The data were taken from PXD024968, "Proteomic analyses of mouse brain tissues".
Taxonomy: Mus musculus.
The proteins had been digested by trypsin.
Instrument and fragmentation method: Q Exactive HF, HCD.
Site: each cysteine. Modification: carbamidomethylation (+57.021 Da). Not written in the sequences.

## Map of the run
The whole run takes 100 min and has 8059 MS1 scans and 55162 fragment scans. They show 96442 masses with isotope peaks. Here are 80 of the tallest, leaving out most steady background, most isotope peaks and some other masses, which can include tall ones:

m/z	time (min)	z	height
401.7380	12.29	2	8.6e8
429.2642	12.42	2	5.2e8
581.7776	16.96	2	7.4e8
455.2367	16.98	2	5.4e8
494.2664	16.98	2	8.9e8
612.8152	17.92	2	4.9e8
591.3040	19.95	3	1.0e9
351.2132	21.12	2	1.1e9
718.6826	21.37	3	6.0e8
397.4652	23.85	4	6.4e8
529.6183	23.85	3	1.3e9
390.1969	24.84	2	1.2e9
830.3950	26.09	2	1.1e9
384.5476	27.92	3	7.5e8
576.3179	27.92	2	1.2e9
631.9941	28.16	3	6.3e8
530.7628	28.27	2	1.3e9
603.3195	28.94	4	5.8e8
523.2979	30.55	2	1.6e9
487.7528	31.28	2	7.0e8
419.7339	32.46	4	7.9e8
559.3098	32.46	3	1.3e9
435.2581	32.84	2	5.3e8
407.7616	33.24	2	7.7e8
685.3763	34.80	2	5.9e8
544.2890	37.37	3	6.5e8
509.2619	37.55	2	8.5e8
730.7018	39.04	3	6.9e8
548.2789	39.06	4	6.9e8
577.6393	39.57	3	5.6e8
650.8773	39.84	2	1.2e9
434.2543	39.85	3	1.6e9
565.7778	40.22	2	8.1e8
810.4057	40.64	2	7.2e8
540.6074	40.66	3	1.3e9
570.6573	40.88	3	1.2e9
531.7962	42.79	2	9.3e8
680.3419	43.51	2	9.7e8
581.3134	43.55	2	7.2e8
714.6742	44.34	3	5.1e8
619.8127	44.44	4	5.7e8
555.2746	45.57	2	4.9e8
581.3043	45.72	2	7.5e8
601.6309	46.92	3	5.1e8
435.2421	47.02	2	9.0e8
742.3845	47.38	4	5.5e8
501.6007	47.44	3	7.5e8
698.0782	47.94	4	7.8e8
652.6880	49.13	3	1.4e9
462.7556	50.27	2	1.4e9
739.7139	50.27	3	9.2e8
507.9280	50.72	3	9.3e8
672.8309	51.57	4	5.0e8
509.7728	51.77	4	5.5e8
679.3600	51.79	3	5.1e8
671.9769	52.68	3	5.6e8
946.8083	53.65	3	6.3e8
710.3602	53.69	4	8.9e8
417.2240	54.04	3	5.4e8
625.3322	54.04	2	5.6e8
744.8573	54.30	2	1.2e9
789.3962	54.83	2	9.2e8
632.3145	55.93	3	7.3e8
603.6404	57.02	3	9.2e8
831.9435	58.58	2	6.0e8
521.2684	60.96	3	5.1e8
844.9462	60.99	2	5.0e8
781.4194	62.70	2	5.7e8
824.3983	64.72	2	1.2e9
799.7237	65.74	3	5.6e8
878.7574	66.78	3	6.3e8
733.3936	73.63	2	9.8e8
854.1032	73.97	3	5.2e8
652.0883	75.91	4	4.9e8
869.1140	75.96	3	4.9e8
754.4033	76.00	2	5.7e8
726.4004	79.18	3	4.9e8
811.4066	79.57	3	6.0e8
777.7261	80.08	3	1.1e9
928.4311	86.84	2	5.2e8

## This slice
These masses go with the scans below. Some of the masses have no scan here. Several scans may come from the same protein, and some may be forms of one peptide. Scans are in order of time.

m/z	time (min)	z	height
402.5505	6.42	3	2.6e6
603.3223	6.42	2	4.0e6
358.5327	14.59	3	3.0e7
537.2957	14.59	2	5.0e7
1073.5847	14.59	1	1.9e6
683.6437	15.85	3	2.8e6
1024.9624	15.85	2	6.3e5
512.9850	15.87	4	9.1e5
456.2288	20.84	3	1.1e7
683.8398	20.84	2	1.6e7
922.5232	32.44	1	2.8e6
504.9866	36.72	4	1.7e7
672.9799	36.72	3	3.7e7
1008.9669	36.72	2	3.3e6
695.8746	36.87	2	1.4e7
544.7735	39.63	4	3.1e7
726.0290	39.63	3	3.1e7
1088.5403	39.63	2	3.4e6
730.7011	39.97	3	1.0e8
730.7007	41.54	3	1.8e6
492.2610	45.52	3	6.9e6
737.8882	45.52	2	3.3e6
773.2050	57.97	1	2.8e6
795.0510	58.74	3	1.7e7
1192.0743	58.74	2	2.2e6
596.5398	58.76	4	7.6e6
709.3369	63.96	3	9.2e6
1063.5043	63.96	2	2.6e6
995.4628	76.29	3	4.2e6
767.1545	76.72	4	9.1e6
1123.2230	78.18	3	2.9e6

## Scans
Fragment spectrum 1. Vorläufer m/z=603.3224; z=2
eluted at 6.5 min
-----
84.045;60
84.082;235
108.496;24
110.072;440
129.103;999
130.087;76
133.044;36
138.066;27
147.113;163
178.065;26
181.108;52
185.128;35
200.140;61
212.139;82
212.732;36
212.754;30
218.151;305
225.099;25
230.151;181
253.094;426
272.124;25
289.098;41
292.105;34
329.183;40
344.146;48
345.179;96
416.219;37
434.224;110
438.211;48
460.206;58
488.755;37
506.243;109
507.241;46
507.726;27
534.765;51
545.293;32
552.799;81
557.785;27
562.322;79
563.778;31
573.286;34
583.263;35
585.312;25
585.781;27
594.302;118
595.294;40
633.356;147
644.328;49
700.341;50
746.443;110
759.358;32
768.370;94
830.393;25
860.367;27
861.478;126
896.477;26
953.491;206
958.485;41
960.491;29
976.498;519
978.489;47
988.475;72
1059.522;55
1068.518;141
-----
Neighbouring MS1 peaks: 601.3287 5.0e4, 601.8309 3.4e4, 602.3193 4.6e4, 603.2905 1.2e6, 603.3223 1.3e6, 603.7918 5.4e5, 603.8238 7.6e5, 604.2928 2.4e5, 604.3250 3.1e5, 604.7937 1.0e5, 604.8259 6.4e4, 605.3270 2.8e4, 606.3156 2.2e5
Annotated peaks: 129.103 -> y1-H2O, 976.498 -> y9, 218.151 -> y2, 84.082 -> immonium K-NH3, 230.151 -> b2, 147.113 -> y1, 633.356 -> y6, 861.478 -> y8, 434.224 -> y4, 746.443 -> y7, 345.179 -> b3, 212.139 -> b2-H2O, 552.799 -> y10++, 562.322 -> y5, 130.087 -> y1-NH3, 200.140 -> y2-H2O, 84.045 -> immonium E-H2O, 460.206 -> b4, 1059.522 -> b10, 644.328 -> b6, 344.146 -> internal DDL, 958.485 -> y9-H2O, 329.183 -> y3-H2O, 416.219 -> y4-H2O, 488.755 -> y9++, 573.286 -> b5, 545.293 -> y5-NH3
Proposed peptide: TKDDLAKSEAK (near certain)
Protein: Myosin-2 (Myh2, G3UW82)
Apparently also in the isolation window: HDGKYVCQAK, charge 2, m/z 603.29; its peaks: 253.094 -> b2, 438.211 -> b4, 506.243 -> y4, 700.341 -> b6, 768.370 -> y6, 953.491 -> y8, 1068.518 -> y9

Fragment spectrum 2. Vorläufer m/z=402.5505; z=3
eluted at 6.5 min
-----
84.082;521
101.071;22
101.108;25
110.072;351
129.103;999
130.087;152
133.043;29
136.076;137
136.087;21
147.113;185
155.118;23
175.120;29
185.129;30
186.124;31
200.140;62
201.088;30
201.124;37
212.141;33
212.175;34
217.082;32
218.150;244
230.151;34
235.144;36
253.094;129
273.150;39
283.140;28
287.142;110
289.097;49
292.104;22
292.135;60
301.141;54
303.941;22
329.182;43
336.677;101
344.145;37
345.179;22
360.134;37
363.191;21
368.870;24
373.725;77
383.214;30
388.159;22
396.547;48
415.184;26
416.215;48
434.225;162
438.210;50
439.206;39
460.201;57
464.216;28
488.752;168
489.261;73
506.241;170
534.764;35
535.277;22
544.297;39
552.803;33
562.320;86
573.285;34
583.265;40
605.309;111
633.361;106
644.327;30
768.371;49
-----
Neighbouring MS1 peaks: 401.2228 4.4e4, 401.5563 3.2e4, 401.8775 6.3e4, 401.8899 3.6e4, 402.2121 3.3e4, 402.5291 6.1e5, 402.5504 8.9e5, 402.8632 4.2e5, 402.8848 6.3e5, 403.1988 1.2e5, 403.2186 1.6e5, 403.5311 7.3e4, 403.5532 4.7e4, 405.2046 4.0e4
Same neutral mass as scan 1, at another charge and at about the same time. The peaks in common include that scan's b6, y1, y2, y4, y5, y6, y9++ and y10++.
Annotated peaks: 129.103 -> y1-H2O, 84.082 -> immonium K-NH3, 218.150 -> y2, 147.113 -> y1, 488.752 -> y9++, 434.225 -> y4, 130.087 -> y1-NH3, 633.361 -> y6, 562.320 -> y5, 373.725 -> y7++, 200.140 -> y2-H2O, 460.201 -> b4, 396.547 -> precursor-H2O+++, 416.215 -> y4-H2O, 329.182 -> y3-H2O, 273.150 -> y5-NH3++, 344.145 -> internal DDL, 201.124 -> y2-NH3, 230.151 -> b2, 573.285 -> b5, 212.141 -> b2-H2O, 552.803 -> y10++, 644.327 -> b6, 415.184 -> internal DDLA, 101.108 -> immonium K, 368.870 -> y10+++, 345.179 -> b3
Proposed peptide: TKDDLAKSEAK (near certain)
Protein: Myosin-2 (Myh2, G3UW82)
Apparently also in the isolation window: HDGKYVCQAK, charge 3, m/z 402.53; its peaks: 253.094 -> b2, 438.210 -> b4, 506.241 -> y4, 605.309 -> y5, 768.371 -> y6

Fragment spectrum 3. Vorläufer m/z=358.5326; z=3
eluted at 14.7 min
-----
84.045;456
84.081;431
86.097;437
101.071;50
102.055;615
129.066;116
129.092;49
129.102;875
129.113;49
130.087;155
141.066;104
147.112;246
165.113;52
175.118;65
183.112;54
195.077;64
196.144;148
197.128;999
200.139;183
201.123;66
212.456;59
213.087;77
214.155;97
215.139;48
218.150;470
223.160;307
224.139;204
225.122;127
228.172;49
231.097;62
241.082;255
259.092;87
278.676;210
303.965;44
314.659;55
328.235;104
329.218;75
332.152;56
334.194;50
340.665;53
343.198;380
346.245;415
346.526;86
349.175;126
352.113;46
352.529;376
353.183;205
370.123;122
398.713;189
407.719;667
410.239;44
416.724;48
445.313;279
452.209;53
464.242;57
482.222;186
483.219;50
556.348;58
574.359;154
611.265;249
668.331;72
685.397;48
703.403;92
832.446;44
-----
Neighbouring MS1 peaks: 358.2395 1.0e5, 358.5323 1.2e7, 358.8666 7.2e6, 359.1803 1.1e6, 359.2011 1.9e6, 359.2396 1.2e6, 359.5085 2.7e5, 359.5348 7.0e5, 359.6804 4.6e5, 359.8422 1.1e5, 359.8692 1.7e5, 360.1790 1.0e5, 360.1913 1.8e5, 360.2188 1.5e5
Annotated peaks: 129.102 -> y1-H2O, 407.719 -> y7-H2O++, 102.055 -> immonium E, 218.150 -> y2, 84.045 -> immonium E-H2O, 86.097 -> immonium L/I, 84.081 -> immonium K-NH3, 346.245 -> y3, 343.198 -> a3, 352.529 -> precursor-H2O+++, 223.160 -> y4++, 445.313 -> y4, 241.082 -> internal EE-H2O, 611.265 -> b5-H2O, 147.112 -> y1, 278.676 -> y5-H2O++, 353.183 -> b3-H2O, 224.139 -> b2-H2O, 482.222 -> b4-H2O, 200.139 -> y2-H2O, 130.087 -> y1-NH3, 574.359 -> y5, 225.122 -> b2-NH3, 328.235 -> y3-H2O, 214.155 -> a2, 703.403 -> y6, 259.092 -> internal EE, 329.218 -> y3-NH3, 201.123 -> y2-NH3, 231.097 -> internal EE-CO, 556.348 -> y5-H2O, 464.242 -> b8++, 165.113 -> y3-NH3++, 101.071 -> a1, 228.172 -> internal VK, 685.397 -> y6-H2O, 416.724 -> y7++, 832.446 -> y7
Proposed peptide: QLEEEVKAK (near certain)
Protein: Myosin-2 (Myh2, G3UW82) (or a close relative)

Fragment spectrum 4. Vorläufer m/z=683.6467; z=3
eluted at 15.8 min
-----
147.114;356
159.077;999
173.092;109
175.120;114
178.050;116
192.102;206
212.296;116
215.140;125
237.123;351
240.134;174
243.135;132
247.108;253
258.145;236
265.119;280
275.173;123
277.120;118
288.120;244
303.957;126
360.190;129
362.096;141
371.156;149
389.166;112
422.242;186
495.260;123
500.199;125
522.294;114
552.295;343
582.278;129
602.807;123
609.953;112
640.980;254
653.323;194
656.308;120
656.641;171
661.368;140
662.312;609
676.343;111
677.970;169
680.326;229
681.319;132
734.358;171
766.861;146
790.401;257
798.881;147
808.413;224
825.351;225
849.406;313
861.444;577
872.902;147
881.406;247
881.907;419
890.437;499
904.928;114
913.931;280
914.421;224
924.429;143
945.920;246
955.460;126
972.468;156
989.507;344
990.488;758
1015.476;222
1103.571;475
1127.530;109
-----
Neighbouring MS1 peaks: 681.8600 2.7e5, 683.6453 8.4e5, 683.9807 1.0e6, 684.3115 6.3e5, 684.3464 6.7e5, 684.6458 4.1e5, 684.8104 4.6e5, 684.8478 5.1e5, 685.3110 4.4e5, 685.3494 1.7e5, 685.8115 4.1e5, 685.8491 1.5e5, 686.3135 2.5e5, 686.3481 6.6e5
Annotated peaks: 159.077 -> b2, 662.312 -> y5-H2O, 881.907 -> y14++ isotope, 147.114 -> y1, 849.406 -> y14-CH4SO++, 913.931 -> y15-CH4SO++, 790.401 -> y6-H2O, 881.406 -> y14++, 945.920 -> y15++, 288.120 -> b3, 258.145 -> y2-NH3, 680.326 -> y5, 808.413 -> y6, 422.242 -> y3, 677.970 -> precursor-NH3+++, 371.156 -> b4-H2O, 872.902 -> y14-NH3++, 955.460 -> y7, 500.199 -> b5-H2O, 275.173 -> y2, 389.166 -> b4, 1127.530 -> y9
Proposed peptide: SAETEKEM[+15.9949]ATM[+15.9949]KEEFQK (near certain)
Protein: Myosin-2 (Myh2, G3UW82) (or a close relative)
Apparently also in the isolation window: YTIEAENQSGKK, charge 2, m/z 684.34; its peaks: 265.119 -> b2, 661.368 -> y6, 861.444 -> y8, 990.488 -> y9, 1103.571 -> y10

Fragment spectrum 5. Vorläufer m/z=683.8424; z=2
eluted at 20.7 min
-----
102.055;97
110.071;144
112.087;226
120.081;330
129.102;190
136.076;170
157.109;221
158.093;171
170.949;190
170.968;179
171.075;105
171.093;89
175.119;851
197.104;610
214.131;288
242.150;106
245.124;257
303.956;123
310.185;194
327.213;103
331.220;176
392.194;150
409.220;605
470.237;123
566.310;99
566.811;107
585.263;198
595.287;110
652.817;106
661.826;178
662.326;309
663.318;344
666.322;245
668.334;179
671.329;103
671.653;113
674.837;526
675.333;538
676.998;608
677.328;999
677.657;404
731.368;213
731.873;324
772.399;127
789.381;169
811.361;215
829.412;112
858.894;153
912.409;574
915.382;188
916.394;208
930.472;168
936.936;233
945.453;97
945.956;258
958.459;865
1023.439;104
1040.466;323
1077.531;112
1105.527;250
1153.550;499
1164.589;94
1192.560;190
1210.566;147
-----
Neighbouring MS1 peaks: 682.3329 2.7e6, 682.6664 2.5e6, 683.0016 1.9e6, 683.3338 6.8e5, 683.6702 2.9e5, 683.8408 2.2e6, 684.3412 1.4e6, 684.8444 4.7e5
Annotated peaks: 958.459 -> b9, 175.119 -> y1, 197.104 -> b2-NH3, 409.220 -> y3, 912.409 -> y8, 675.333 -> precursor-NH3++, 674.837 -> precursor-H2O++, 1153.550 -> y10, 120.081 -> immonium F, 1040.466 -> y9, 214.131 -> b2, 245.124 -> y2-NH3, 1105.527 -> b10, 112.087 -> immonium R-NH3, 157.109 -> y1-H2O, 811.361 -> y7, 310.185 -> b3-NH3, 1192.560 -> b11, 668.334 -> b6-NH3, 158.093 -> y1-NH3, 392.194 -> y3-NH3, 772.399 -> b7, 829.412 -> b8, 1077.531 -> a10, 595.287 -> y5, 242.150 -> internal LQ, 1023.439 -> y9-NH3, 327.213 -> b3, 102.055 -> immonium E
Proposed peptide: GRLQTESGEFSR (near certain)
Protein: Myosin-2 (Myh2, G3UW82)

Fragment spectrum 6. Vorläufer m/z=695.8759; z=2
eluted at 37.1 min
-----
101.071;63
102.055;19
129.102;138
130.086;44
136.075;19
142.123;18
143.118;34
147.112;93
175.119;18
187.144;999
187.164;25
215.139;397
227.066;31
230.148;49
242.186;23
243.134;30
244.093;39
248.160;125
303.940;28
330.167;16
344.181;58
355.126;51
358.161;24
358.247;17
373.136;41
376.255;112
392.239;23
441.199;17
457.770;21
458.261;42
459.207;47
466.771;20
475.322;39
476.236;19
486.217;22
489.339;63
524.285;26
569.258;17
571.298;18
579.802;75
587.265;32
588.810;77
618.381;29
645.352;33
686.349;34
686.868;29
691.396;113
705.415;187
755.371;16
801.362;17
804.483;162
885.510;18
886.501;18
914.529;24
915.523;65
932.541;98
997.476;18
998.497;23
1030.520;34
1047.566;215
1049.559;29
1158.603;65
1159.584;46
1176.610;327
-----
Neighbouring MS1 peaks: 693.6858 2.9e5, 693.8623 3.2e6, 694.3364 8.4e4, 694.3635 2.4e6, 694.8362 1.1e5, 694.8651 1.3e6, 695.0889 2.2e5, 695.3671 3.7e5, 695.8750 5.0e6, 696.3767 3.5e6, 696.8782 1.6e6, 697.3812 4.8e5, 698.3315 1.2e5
Annotated peaks: 187.144 -> a2, 215.139 -> b2, 1176.610 -> y10, 1047.566 -> y9, 705.415 -> y6, 804.483 -> y7, 129.102 -> y1-H2O, 248.160 -> y2, 376.255 -> y3, 932.541 -> y8, 147.112 -> y1, 588.810 -> y10++, 579.802 -> y10-H2O++, 1158.603 -> y10-H2O, 101.071 -> immonium Q, 489.339 -> y4, 344.181 -> b3, 355.126 -> internal EDQ-H2O, 230.148 -> y2-H2O, 459.207 -> b4, 1159.584 -> y10-NH3, 130.086 -> y1-NH3, 458.261 -> y8-NH3++, 373.136 -> internal EDQ, 244.093 -> internal DQ, 645.352 -> y11++, 587.265 -> b5, 243.134 -> internal LE, 618.381 -> y5, 686.868 -> precursor-H2O++, 524.285 -> y9++, 358.161 -> internal LED, 914.529 -> y8-H2O, 242.186 -> internal LK, 486.217 -> internal LEDQ, 457.770 -> y8-H2O++, 466.771 -> y8++, 102.055 -> immonium E, 997.476 -> b9-H2O, 569.258 -> b5-H2O, 358.247 -> y3-H2O, 441.199 -> b4-H2O, 330.167 -> internal SEL
Proposed peptide: TLEDQVSELKTK (very likely)
Protein: Myosin-1 (Myh1, Q5SX40)

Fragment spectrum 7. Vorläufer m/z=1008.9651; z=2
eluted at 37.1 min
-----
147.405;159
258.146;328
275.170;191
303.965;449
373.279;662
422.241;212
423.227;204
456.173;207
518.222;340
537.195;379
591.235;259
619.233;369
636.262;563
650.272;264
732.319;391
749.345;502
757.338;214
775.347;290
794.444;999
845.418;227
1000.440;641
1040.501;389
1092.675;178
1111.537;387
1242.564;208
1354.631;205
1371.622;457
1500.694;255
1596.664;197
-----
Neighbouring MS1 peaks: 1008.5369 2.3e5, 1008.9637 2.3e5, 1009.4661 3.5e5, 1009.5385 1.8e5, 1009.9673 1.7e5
Annotated peaks: 1000.440 -> precursor-NH3++, 1371.622 -> y11, 1040.501 -> y8, 1111.537 -> y9, 518.222 -> internal EKEM, 258.146 -> y2-NH3, 775.347 -> b7, 757.338 -> b7-H2O, 422.241 -> y3, 1242.564 -> y10, 275.170 -> y2
Proposed peptide: SAETEKEMATMKEEFQK (very likely)
Protein: Myosin-2 (Myh2, G3UW82) (or a close relative)

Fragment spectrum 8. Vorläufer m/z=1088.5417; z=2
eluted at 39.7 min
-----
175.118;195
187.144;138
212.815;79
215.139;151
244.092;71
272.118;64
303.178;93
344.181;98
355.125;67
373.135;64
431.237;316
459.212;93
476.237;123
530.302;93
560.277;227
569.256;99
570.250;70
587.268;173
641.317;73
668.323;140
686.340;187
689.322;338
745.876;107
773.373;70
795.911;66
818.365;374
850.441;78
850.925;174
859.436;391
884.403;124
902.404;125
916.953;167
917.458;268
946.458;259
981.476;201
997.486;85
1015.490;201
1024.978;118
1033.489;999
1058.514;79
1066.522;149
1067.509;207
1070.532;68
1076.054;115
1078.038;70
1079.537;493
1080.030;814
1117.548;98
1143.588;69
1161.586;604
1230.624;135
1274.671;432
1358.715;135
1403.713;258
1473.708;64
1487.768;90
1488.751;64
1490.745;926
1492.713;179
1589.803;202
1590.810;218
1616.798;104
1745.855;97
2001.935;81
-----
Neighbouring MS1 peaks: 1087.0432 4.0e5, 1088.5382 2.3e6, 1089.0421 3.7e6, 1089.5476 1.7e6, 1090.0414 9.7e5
Annotated peaks: 1033.489 -> y8, 1490.745 -> y12, 1080.030 -> precursor-NH3++, 1161.586 -> y9, 1079.537 -> precursor-H2O++, 1274.671 -> y10, 859.436 -> y14++, 818.365 -> y6, 689.322 -> y5, 431.237 -> y3, 917.458 -> y15++ isotope, 946.458 -> y7, 1403.713 -> y11, 560.277 -> y4, 1590.810 -> y13 isotope, 1589.803 -> y13, 981.476 -> y16++, 1015.490 -> b9, 175.118 -> y1, 686.340 -> b6, 850.925 -> y14-NH3++, 587.268 -> b5, 916.953 -> y15++, 215.139 -> b2, 668.323 -> b6-H2O, 187.144 -> a2, 1358.715 -> b12, 1230.624 -> b11, 902.404 -> b8, 884.403 -> b8-H2O, 745.876 -> y12++, 1616.798 -> b14, 569.256 -> b5-H2O, 344.181 -> b3, 1745.855 -> b15, 459.212 -> b4, 303.178 -> y2, 1487.768 -> b13, 997.486 -> b9-H2O, 2001.935 -> b17, 850.441 -> y14-H2O++, 244.092 -> internal DQ, 773.373 -> b7, 1143.588 -> b10, 355.125 -> internal EDQ-H2O, 1473.708 -> y12-NH3, 373.135 -> internal EDQ
Proposed peptide: TLEDQVSELKSKEEEQQR (near certain)
Protein: Myosin-2 (Myh2, G3UW82) (or a close relative)

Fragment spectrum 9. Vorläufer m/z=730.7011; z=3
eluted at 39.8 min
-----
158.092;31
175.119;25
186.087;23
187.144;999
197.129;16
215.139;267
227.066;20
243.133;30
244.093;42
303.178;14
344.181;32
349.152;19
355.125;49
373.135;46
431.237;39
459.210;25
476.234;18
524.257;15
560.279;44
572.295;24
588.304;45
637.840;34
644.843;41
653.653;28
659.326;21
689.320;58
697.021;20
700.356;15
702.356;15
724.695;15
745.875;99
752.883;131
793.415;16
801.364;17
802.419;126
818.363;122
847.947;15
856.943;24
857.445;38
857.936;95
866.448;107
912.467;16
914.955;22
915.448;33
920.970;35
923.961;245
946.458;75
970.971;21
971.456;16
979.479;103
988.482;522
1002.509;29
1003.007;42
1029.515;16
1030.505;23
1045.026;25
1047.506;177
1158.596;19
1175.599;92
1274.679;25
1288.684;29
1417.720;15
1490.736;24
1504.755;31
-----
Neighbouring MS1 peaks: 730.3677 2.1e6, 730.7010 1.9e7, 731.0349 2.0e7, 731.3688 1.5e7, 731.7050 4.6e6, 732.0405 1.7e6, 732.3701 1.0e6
Annotated peaks: 187.144 -> a2, 988.482 -> y16++, 215.139 -> b2, 923.961 -> y15++, 1047.506 -> y8, 802.419 -> y13++, 818.363 -> y6, 866.448 -> y14++, 979.479 -> y16-H2O++, 745.875 -> y12++, 857.936 -> y14-NH3++, 1175.599 -> y9, 946.458 -> y7, 689.320 -> y5, 355.125 -> internal EDQ-H2O, 373.135 -> internal EDQ, 588.304 -> y9++, 560.279 -> y4, 244.093 -> internal DQ, 431.237 -> y3, 857.445 -> y14-H2O++, 637.840 -> y10++, 915.448 -> y15-NH3++, 344.181 -> b3, 158.092 -> y1-NH3, 243.133 -> internal LE, 1045.026 -> y17++, 175.119 -> y1, 459.210 -> b4, 1274.679 -> y10, 572.295 -> b10++, 1490.736 -> y12, 914.955 -> y15-H2O++, 659.326 -> y16+++, 697.021 -> y17+++, 197.129 -> b2-H2O, 793.415 -> y13-H2O++, 724.695 -> precursor-H2O+++, 524.257 -> y8++, 700.356 -> b6, 702.356 -> y11++, 303.178 -> y2
Proposed peptide: TLEDQLSEVKTKEEEQQR (toss-up); or TLEDQVSELKTKEEEQQR (long shot)
Protein: Myosin-4 (Myh4, Q5SX39), if the peptide is right

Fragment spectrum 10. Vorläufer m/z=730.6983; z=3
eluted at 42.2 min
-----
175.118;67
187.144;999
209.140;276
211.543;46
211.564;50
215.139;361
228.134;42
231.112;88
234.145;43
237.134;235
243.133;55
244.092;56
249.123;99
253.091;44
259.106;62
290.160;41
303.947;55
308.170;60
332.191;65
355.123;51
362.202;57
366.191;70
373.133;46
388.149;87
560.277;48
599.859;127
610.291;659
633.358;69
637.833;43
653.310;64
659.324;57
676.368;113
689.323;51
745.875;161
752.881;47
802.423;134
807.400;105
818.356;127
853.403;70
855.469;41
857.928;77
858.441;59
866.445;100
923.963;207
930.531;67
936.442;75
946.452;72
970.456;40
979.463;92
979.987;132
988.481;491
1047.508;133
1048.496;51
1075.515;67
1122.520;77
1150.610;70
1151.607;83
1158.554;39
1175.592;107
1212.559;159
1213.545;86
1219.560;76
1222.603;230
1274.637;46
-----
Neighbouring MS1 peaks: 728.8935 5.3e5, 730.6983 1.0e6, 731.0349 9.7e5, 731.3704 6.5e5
Annotated peaks: 187.144 -> a2, 988.481 -> y16++, 215.139 -> b2, 923.963 -> y15++, 745.875 -> y12++, 802.423 -> y13++, 1047.508 -> y8, 979.987 -> y16-NH3++, 818.356 -> y6, 1175.592 -> y9, 807.400 -> b14-NH3++, 866.445 -> y14++, 979.463 -> y16-H2O++, 857.928 -> y14-NH3++, 946.452 -> y7, 175.118 -> y1, 659.324 -> y16+++, 244.092 -> internal DQ, 243.133 -> internal LE, 355.123 -> internal EDQ-H2O, 689.323 -> y5, 560.277 -> y4, 373.133 -> internal EDQ, 637.833 -> y10++, 1158.554 -> y9-NH3
Proposed peptide: TLEDQLSEVKTKEEEQQR (very likely); or TLEDQVSELKTKEEEQQR (long shot)
Protein: Myosin-4 (Myh4, Q5SX39)

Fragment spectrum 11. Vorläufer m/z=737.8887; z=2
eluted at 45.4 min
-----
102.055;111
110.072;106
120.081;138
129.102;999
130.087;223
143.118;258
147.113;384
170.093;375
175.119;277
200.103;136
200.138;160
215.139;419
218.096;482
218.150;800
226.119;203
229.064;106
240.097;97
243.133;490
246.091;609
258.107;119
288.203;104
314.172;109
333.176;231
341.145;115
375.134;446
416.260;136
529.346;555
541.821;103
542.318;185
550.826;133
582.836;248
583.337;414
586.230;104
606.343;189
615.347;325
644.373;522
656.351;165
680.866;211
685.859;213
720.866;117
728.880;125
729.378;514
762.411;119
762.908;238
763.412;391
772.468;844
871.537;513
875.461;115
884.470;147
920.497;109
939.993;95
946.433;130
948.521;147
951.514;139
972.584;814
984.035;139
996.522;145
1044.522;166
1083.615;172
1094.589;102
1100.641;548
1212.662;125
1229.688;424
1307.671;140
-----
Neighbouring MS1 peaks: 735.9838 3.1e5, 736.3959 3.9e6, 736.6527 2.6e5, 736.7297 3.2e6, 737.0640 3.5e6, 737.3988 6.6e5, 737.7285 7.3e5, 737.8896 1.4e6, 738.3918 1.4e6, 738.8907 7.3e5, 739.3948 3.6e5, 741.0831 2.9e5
Annotated peaks: 772.468 -> y6, 972.584 -> y8, 246.091 -> b2, 529.346 -> y4, 1100.641 -> y9, 644.373 -> y5, 729.378 -> precursor-NH3++, 871.537 -> y7, 218.096 -> a2, 375.134 -> b3, 1229.688 -> y10, 615.347 -> y10++, 175.119 -> y1, 680.866 -> y11++, 606.343 -> y10-H2O++, 1083.615 -> y9-NH3, 416.260 -> y3, 550.826 -> y9++, 946.433 -> b8, 1212.662 -> y10-NH3, 728.880 -> precursor-H2O++, 258.107 -> internal EQ, 102.055 -> immonium E, 229.064 -> b2-NH3, 288.203 -> y2, 586.230 -> b5-H2O, 541.821 -> y9-H2O++, 240.097 -> internal EQ-H2O
Proposed peptide: NMEQTVKDLQLR (near certain)
Protein: Myosin-2 (Myh2, G3UW82)

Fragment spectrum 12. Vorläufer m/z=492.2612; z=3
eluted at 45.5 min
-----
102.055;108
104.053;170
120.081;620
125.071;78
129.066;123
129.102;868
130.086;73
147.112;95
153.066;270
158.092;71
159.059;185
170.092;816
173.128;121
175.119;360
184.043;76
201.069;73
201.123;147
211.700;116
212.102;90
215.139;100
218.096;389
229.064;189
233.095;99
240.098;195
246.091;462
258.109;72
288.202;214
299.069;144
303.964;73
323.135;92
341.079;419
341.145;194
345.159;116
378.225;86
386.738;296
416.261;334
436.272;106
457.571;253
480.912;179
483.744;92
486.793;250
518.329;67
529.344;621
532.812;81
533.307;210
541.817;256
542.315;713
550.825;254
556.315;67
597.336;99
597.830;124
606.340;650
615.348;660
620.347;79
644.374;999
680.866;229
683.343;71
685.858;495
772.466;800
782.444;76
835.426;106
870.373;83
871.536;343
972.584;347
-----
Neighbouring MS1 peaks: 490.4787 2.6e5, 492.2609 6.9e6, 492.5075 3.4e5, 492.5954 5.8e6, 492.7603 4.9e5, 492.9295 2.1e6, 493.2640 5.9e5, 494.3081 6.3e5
Same neutral mass as scan 11, in a different charge state and at about the same time. The peaks in common include scan 11's y4, y5, y6, y7, y8, y9++, y10++ and y11++.
Annotated peaks: 644.374 -> y5, 772.466 -> y6, 542.315 -> y9-NH3++, 615.348 -> y10++, 606.340 -> y10-H2O++, 529.344 -> y4, 246.091 -> b2, 218.096 -> a2, 175.119 -> y1, 972.584 -> y8, 871.536 -> y7, 416.261 -> y3, 386.738 -> y6++, 541.817 -> y9-H2O++, 550.825 -> y9++, 486.793 -> y8++, 680.866 -> y11++, 288.202 -> y2, 240.098 -> internal EQ-H2O, 229.064 -> b2-NH3, 104.053 -> immonium M, 201.123 -> internal TV, 173.128 -> internal TV-CO, 102.055 -> immonium E, 436.272 -> y7++, 378.225 -> y6-NH3++, 258.109 -> internal EQ, 158.092 -> y1-NH3
Proposed peptide: NMEQTVKDLQLR (near certain)
Protein: Myosin-2 (Myh2, G3UW82)

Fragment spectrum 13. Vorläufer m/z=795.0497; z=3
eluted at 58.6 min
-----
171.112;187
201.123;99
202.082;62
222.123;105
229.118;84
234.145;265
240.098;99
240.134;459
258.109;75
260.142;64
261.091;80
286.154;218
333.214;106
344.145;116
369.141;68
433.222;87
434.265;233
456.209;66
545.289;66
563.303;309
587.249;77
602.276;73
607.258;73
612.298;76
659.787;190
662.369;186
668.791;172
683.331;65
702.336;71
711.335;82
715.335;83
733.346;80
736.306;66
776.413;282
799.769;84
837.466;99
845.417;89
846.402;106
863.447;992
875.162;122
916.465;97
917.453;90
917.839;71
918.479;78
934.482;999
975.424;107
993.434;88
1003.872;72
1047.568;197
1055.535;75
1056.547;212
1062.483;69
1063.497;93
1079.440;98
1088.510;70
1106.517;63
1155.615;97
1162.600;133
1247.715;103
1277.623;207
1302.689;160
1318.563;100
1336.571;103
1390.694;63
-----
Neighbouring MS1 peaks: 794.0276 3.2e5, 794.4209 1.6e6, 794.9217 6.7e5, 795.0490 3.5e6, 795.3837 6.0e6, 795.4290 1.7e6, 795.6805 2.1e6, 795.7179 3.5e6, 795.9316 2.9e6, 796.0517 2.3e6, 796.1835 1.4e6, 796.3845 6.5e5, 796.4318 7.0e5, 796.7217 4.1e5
Annotated peaks: 934.482 -> y9, 863.447 -> y8, 240.134 -> b2-H2O, 563.303 -> y5, 776.413 -> y7, 234.145 -> y2, 434.265 -> y4, 1277.623 -> y12, 1047.568 -> y10, 659.787 -> b11-H2O++, 662.369 -> y6, 668.791 -> b11++, 1162.600 -> y11, 344.145 -> internal IDD, 975.424 -> b8-H2O, 333.214 -> y3, 1336.571 -> b11, 1318.563 -> b11-H2O, 201.123 -> internal TV, 916.465 -> y9-H2O, 1063.497 -> y19++, 917.453 -> y9-NH3, 993.434 -> b8, 229.118 -> internal ID, 715.335 -> b6-H2O, 733.346 -> b6, 261.091 -> internal EM, 587.249 -> b5-H2O, 602.276 -> b10-H2O++, 1088.510 -> b9-H2O, 456.209 -> b4-H2O, 545.289 -> y5-H2O, 260.142 -> internal MK, 1106.517 -> b9, 1390.694 -> y13, 202.082 -> internal SN
Proposed peptide: EKSEMKMEIDDLASNVETVSK (near certain)
Protein: Myosin-2 (Myh2, G3UW82)

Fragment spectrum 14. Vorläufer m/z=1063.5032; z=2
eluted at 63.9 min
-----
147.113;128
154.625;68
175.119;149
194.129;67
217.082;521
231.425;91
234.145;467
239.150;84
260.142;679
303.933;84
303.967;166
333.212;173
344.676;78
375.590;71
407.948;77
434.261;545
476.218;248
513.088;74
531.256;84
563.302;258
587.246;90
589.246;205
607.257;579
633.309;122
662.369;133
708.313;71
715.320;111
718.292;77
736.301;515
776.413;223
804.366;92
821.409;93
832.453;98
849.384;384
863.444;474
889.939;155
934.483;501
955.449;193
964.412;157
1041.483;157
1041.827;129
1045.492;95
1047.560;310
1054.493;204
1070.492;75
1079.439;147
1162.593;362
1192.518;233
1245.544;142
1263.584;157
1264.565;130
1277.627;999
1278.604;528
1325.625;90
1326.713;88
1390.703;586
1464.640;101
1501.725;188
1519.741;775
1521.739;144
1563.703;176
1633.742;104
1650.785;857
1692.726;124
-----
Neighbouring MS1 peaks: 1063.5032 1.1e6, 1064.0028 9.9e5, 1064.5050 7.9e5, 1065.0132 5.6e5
Relative to scan 13, the neutral mass is about 257.14 Da lighter. Recurring here: that scan's y6, y7, y8, y9, y10, y11, y12 and y13. Moved by the same mass: scan 13's b6 to 476.218 (b4 here), b8 to 736.301 (b6 here), b9 to 849.384 (b7 here), b11 to 1079.439 (b9 here).
Annotated peaks: 1277.627 -> y12, 1650.785 -> y15, 1519.741 -> y14, 260.142 -> internal MK, 1390.703 -> y13, 607.257 -> b5, 434.261 -> y4, 217.082 -> b2, 736.301 -> b6, 934.483 -> y9, 863.444 -> y8, 234.145 -> y2, 849.384 -> b7, 1162.593 -> y11, 1047.560 -> y10, 563.302 -> y5, 476.218 -> b4, 1192.518 -> b10, 776.413 -> y7, 589.246 -> b5-H2O, 1054.493 -> precursor-H2O++, 1501.725 -> y14-H2O, 1563.703 -> b14, 333.212 -> y3, 964.412 -> b8, 889.939 -> y16++, 1079.439 -> b9, 1245.544 -> b11-H2O, 662.369 -> y6, 147.113 -> y1, 1692.726 -> b15, 1633.742 -> y15-NH3, 1464.640 -> b13, 718.292 -> b6-H2O
Proposed peptide: SEMKMEIDDLASNVETVSK (near certain)
Protein: Myosin-2 (Myh2, G3UW82)

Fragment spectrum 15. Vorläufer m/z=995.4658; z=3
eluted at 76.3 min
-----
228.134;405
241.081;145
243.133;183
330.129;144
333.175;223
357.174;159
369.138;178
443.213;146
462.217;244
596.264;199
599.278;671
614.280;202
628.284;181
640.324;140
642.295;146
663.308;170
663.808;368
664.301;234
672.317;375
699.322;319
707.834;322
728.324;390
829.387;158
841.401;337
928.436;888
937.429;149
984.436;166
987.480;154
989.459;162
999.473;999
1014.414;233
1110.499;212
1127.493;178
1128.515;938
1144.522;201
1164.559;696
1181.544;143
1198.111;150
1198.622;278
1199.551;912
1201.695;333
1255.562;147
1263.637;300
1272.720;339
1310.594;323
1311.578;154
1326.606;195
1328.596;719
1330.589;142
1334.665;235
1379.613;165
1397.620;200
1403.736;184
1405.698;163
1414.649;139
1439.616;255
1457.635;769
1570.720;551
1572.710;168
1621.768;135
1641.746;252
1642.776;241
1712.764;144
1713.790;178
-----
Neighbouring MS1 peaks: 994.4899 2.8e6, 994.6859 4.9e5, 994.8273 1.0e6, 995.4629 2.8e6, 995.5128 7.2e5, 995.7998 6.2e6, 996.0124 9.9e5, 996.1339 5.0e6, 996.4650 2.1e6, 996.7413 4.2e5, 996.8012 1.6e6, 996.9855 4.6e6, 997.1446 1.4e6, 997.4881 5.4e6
Annotated peaks: 999.473 -> y9, 1128.515 -> y10, 1199.551 -> y11, 928.436 -> y8, 1457.635 -> y13, 1328.596 -> y12, 599.278 -> y5, 1570.720 -> y14, 228.134 -> b2, 728.324 -> y6, 672.317 -> b11++, 663.808 -> b11-NH3++, 841.401 -> y7, 1310.594 -> y12-H2O, 707.834 -> b12++, 699.322 -> b12-NH3++, 1439.616 -> y13-H2O, 1641.746 -> y15, 462.217 -> y4, 1014.414 -> b8-NH3, 333.175 -> y3, 1110.499 -> y10-H2O, 614.280 -> b5, 1144.522 -> b9, 1397.620 -> b12-NH3, 596.264 -> b5-H2O, 1326.606 -> b23++, 243.133 -> internal EL, 628.284 -> b10-NH3++, 1127.493 -> b9-NH3, 663.308 -> b11-H2O++, 989.459 -> precursor-H2O+++, 357.174 -> b3, 1311.578 -> y12-NH3, 1255.562 -> b10-NH3, 443.213 -> internal ALEE, 330.129 -> internal EEA, 1181.544 -> y11-H2O, 1414.649 -> b12
Proposed peptide: QVEQEKCELQAALEEAEASLEHEEGK (toss-up); or QVEQEKCEIQAALEEAEASLEHEEGK (toss-up)
Protein: Myosin-2 (Myh2, G3UW82) (or a close relative)

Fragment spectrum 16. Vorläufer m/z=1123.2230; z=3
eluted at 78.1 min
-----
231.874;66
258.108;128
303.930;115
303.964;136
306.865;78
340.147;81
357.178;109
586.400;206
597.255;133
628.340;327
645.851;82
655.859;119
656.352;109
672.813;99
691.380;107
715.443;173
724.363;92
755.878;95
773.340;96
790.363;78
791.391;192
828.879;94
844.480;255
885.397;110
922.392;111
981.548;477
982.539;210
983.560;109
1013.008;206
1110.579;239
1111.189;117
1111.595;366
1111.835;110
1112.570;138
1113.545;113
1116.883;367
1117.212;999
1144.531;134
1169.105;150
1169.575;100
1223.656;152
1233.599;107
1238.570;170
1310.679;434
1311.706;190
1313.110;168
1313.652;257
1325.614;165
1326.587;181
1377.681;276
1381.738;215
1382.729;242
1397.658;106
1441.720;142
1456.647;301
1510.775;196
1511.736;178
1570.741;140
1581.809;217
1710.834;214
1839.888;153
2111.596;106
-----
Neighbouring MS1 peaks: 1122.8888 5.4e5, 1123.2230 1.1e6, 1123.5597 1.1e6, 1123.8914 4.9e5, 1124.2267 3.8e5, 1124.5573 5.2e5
Annotated peaks: 1117.212 -> precursor-H2O+++, 981.548 -> y8, 1377.681 -> y24++, 1313.652 -> y23++, 844.480 -> y7, 1110.579 -> y9, 1581.809 -> y14, 1381.738 -> y12, 1710.834 -> y15, 586.400 -> y5, 1510.775 -> y13, 1326.587 -> b11-H2O, 715.443 -> y6, 1839.888 -> y16, 1223.656 -> y10, 1169.105 -> y21++, 1570.741 -> y27++, 1112.570 -> y20++, 1144.531 -> b9, 597.255 -> b5-NH3, 258.108 -> internal EQ, 655.859 -> y11++, 885.397 -> b15-NH3++, 357.178 -> b3, 1233.599 -> y22++, 691.380 -> y12++, 1397.658 -> b12-H2O, 672.813 -> b11++, 755.878 -> b13-H2O++, 724.363 -> b6-H2O, 340.147 -> b3-NH3
Proposed peptide: QVEQEKCELQ[+0.9840]AALEEAEASLEHEEGKILR (long shot); or QVEQEKCEIQ[+0.9840]AALEEAEASLEHEEGKILR (long shot)
Protein: Myosin-2 (Myh2, G3UW82) (or a close relative), if the peptide is right

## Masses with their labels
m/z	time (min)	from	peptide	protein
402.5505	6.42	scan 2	TKDDLAKSEAK	Myh2
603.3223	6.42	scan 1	TKDDLAKSEAK	Myh2
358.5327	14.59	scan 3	QLEEEVKAK	Myh2 (or a close relative)
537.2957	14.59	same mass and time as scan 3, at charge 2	QLEEEVKAK	Myh2 (or a close relative)
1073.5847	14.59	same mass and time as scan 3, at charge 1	QLEEEVKAK	Myh2 (or a close relative)
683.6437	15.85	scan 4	SAETEKEM[+15.9949]ATM[+15.9949]KEEFQK	Myh2 (or a close relative)
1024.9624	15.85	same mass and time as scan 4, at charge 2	SAETEKEM[+15.9949]ATM[+15.9949]KEEFQK	Myh2 (or a close relative)
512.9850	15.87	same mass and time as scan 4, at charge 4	SAETEKEM[+15.9949]ATM[+15.9949]KEEFQK	Myh2 (or a close relative)
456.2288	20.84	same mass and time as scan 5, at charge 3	GRLQTESGEFSR	Myh2
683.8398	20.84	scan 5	GRLQTESGEFSR	Myh2
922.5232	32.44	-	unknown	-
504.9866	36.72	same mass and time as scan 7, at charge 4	SAETEKEMATMKEEFQK	Myh2 (or a close relative)
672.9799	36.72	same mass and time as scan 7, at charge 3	SAETEKEMATMKEEFQK	Myh2 (or a close relative)
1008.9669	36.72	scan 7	SAETEKEMATMKEEFQK	Myh2 (or a close relative)
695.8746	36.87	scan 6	TLEDQVSELKTK	Myh1
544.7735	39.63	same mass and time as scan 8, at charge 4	TLEDQVSELKSKEEEQQR	Myh2 (or a close relative)
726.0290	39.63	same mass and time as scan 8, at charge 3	TLEDQVSELKSKEEEQQR	Myh2 (or a close relative)
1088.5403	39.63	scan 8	TLEDQVSELKSKEEEQQR	Myh2 (or a close relative)
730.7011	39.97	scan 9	TLEDQLSEVKTKEEEQQR (uncertain)	Myh4, if the peptide is right
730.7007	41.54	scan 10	TLEDQLSEVKTKEEEQQR	Myh4
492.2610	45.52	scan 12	NMEQTVKDLQLR	Myh2
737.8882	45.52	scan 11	NMEQTVKDLQLR	Myh2
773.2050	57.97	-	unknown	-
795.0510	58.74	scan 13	EKSEMKMEIDDLASNVETVSK	Myh2
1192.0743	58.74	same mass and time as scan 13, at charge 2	EKSEMKMEIDDLASNVETVSK	Myh2
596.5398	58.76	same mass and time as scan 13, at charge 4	EKSEMKMEIDDLASNVETVSK	Myh2
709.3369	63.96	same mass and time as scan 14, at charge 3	SEMKMEIDDLASNVETVSK	Myh2
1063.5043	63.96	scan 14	SEMKMEIDDLASNVETVSK	Myh2
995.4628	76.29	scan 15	QVEQEKCELQAALEEAEASLEHEEGK (I or L uncertain)	Myh2 (or a close relative)
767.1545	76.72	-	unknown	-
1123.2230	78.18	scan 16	QVEQEKCELQ[+0.9840]AALEEAEASLEHEEGKILR (only a guess)	Myh2 (or a close relative), if the peptide is right

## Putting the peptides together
- Scans 1, 2, 3, 4, 5, 7, 8, 11, 12, 13, 14 and 15: 9 peptides of Myosin-2 (Myh2, G3UW82). These scans cover residues 849-876, 1227-1247, 1258-1275, 1285-1296, 1325-1333, 1539-1564 and 1792-1803 of its 1942 residues. 4 of the peptides could also come from a close relative. Scan 16 may belong here too.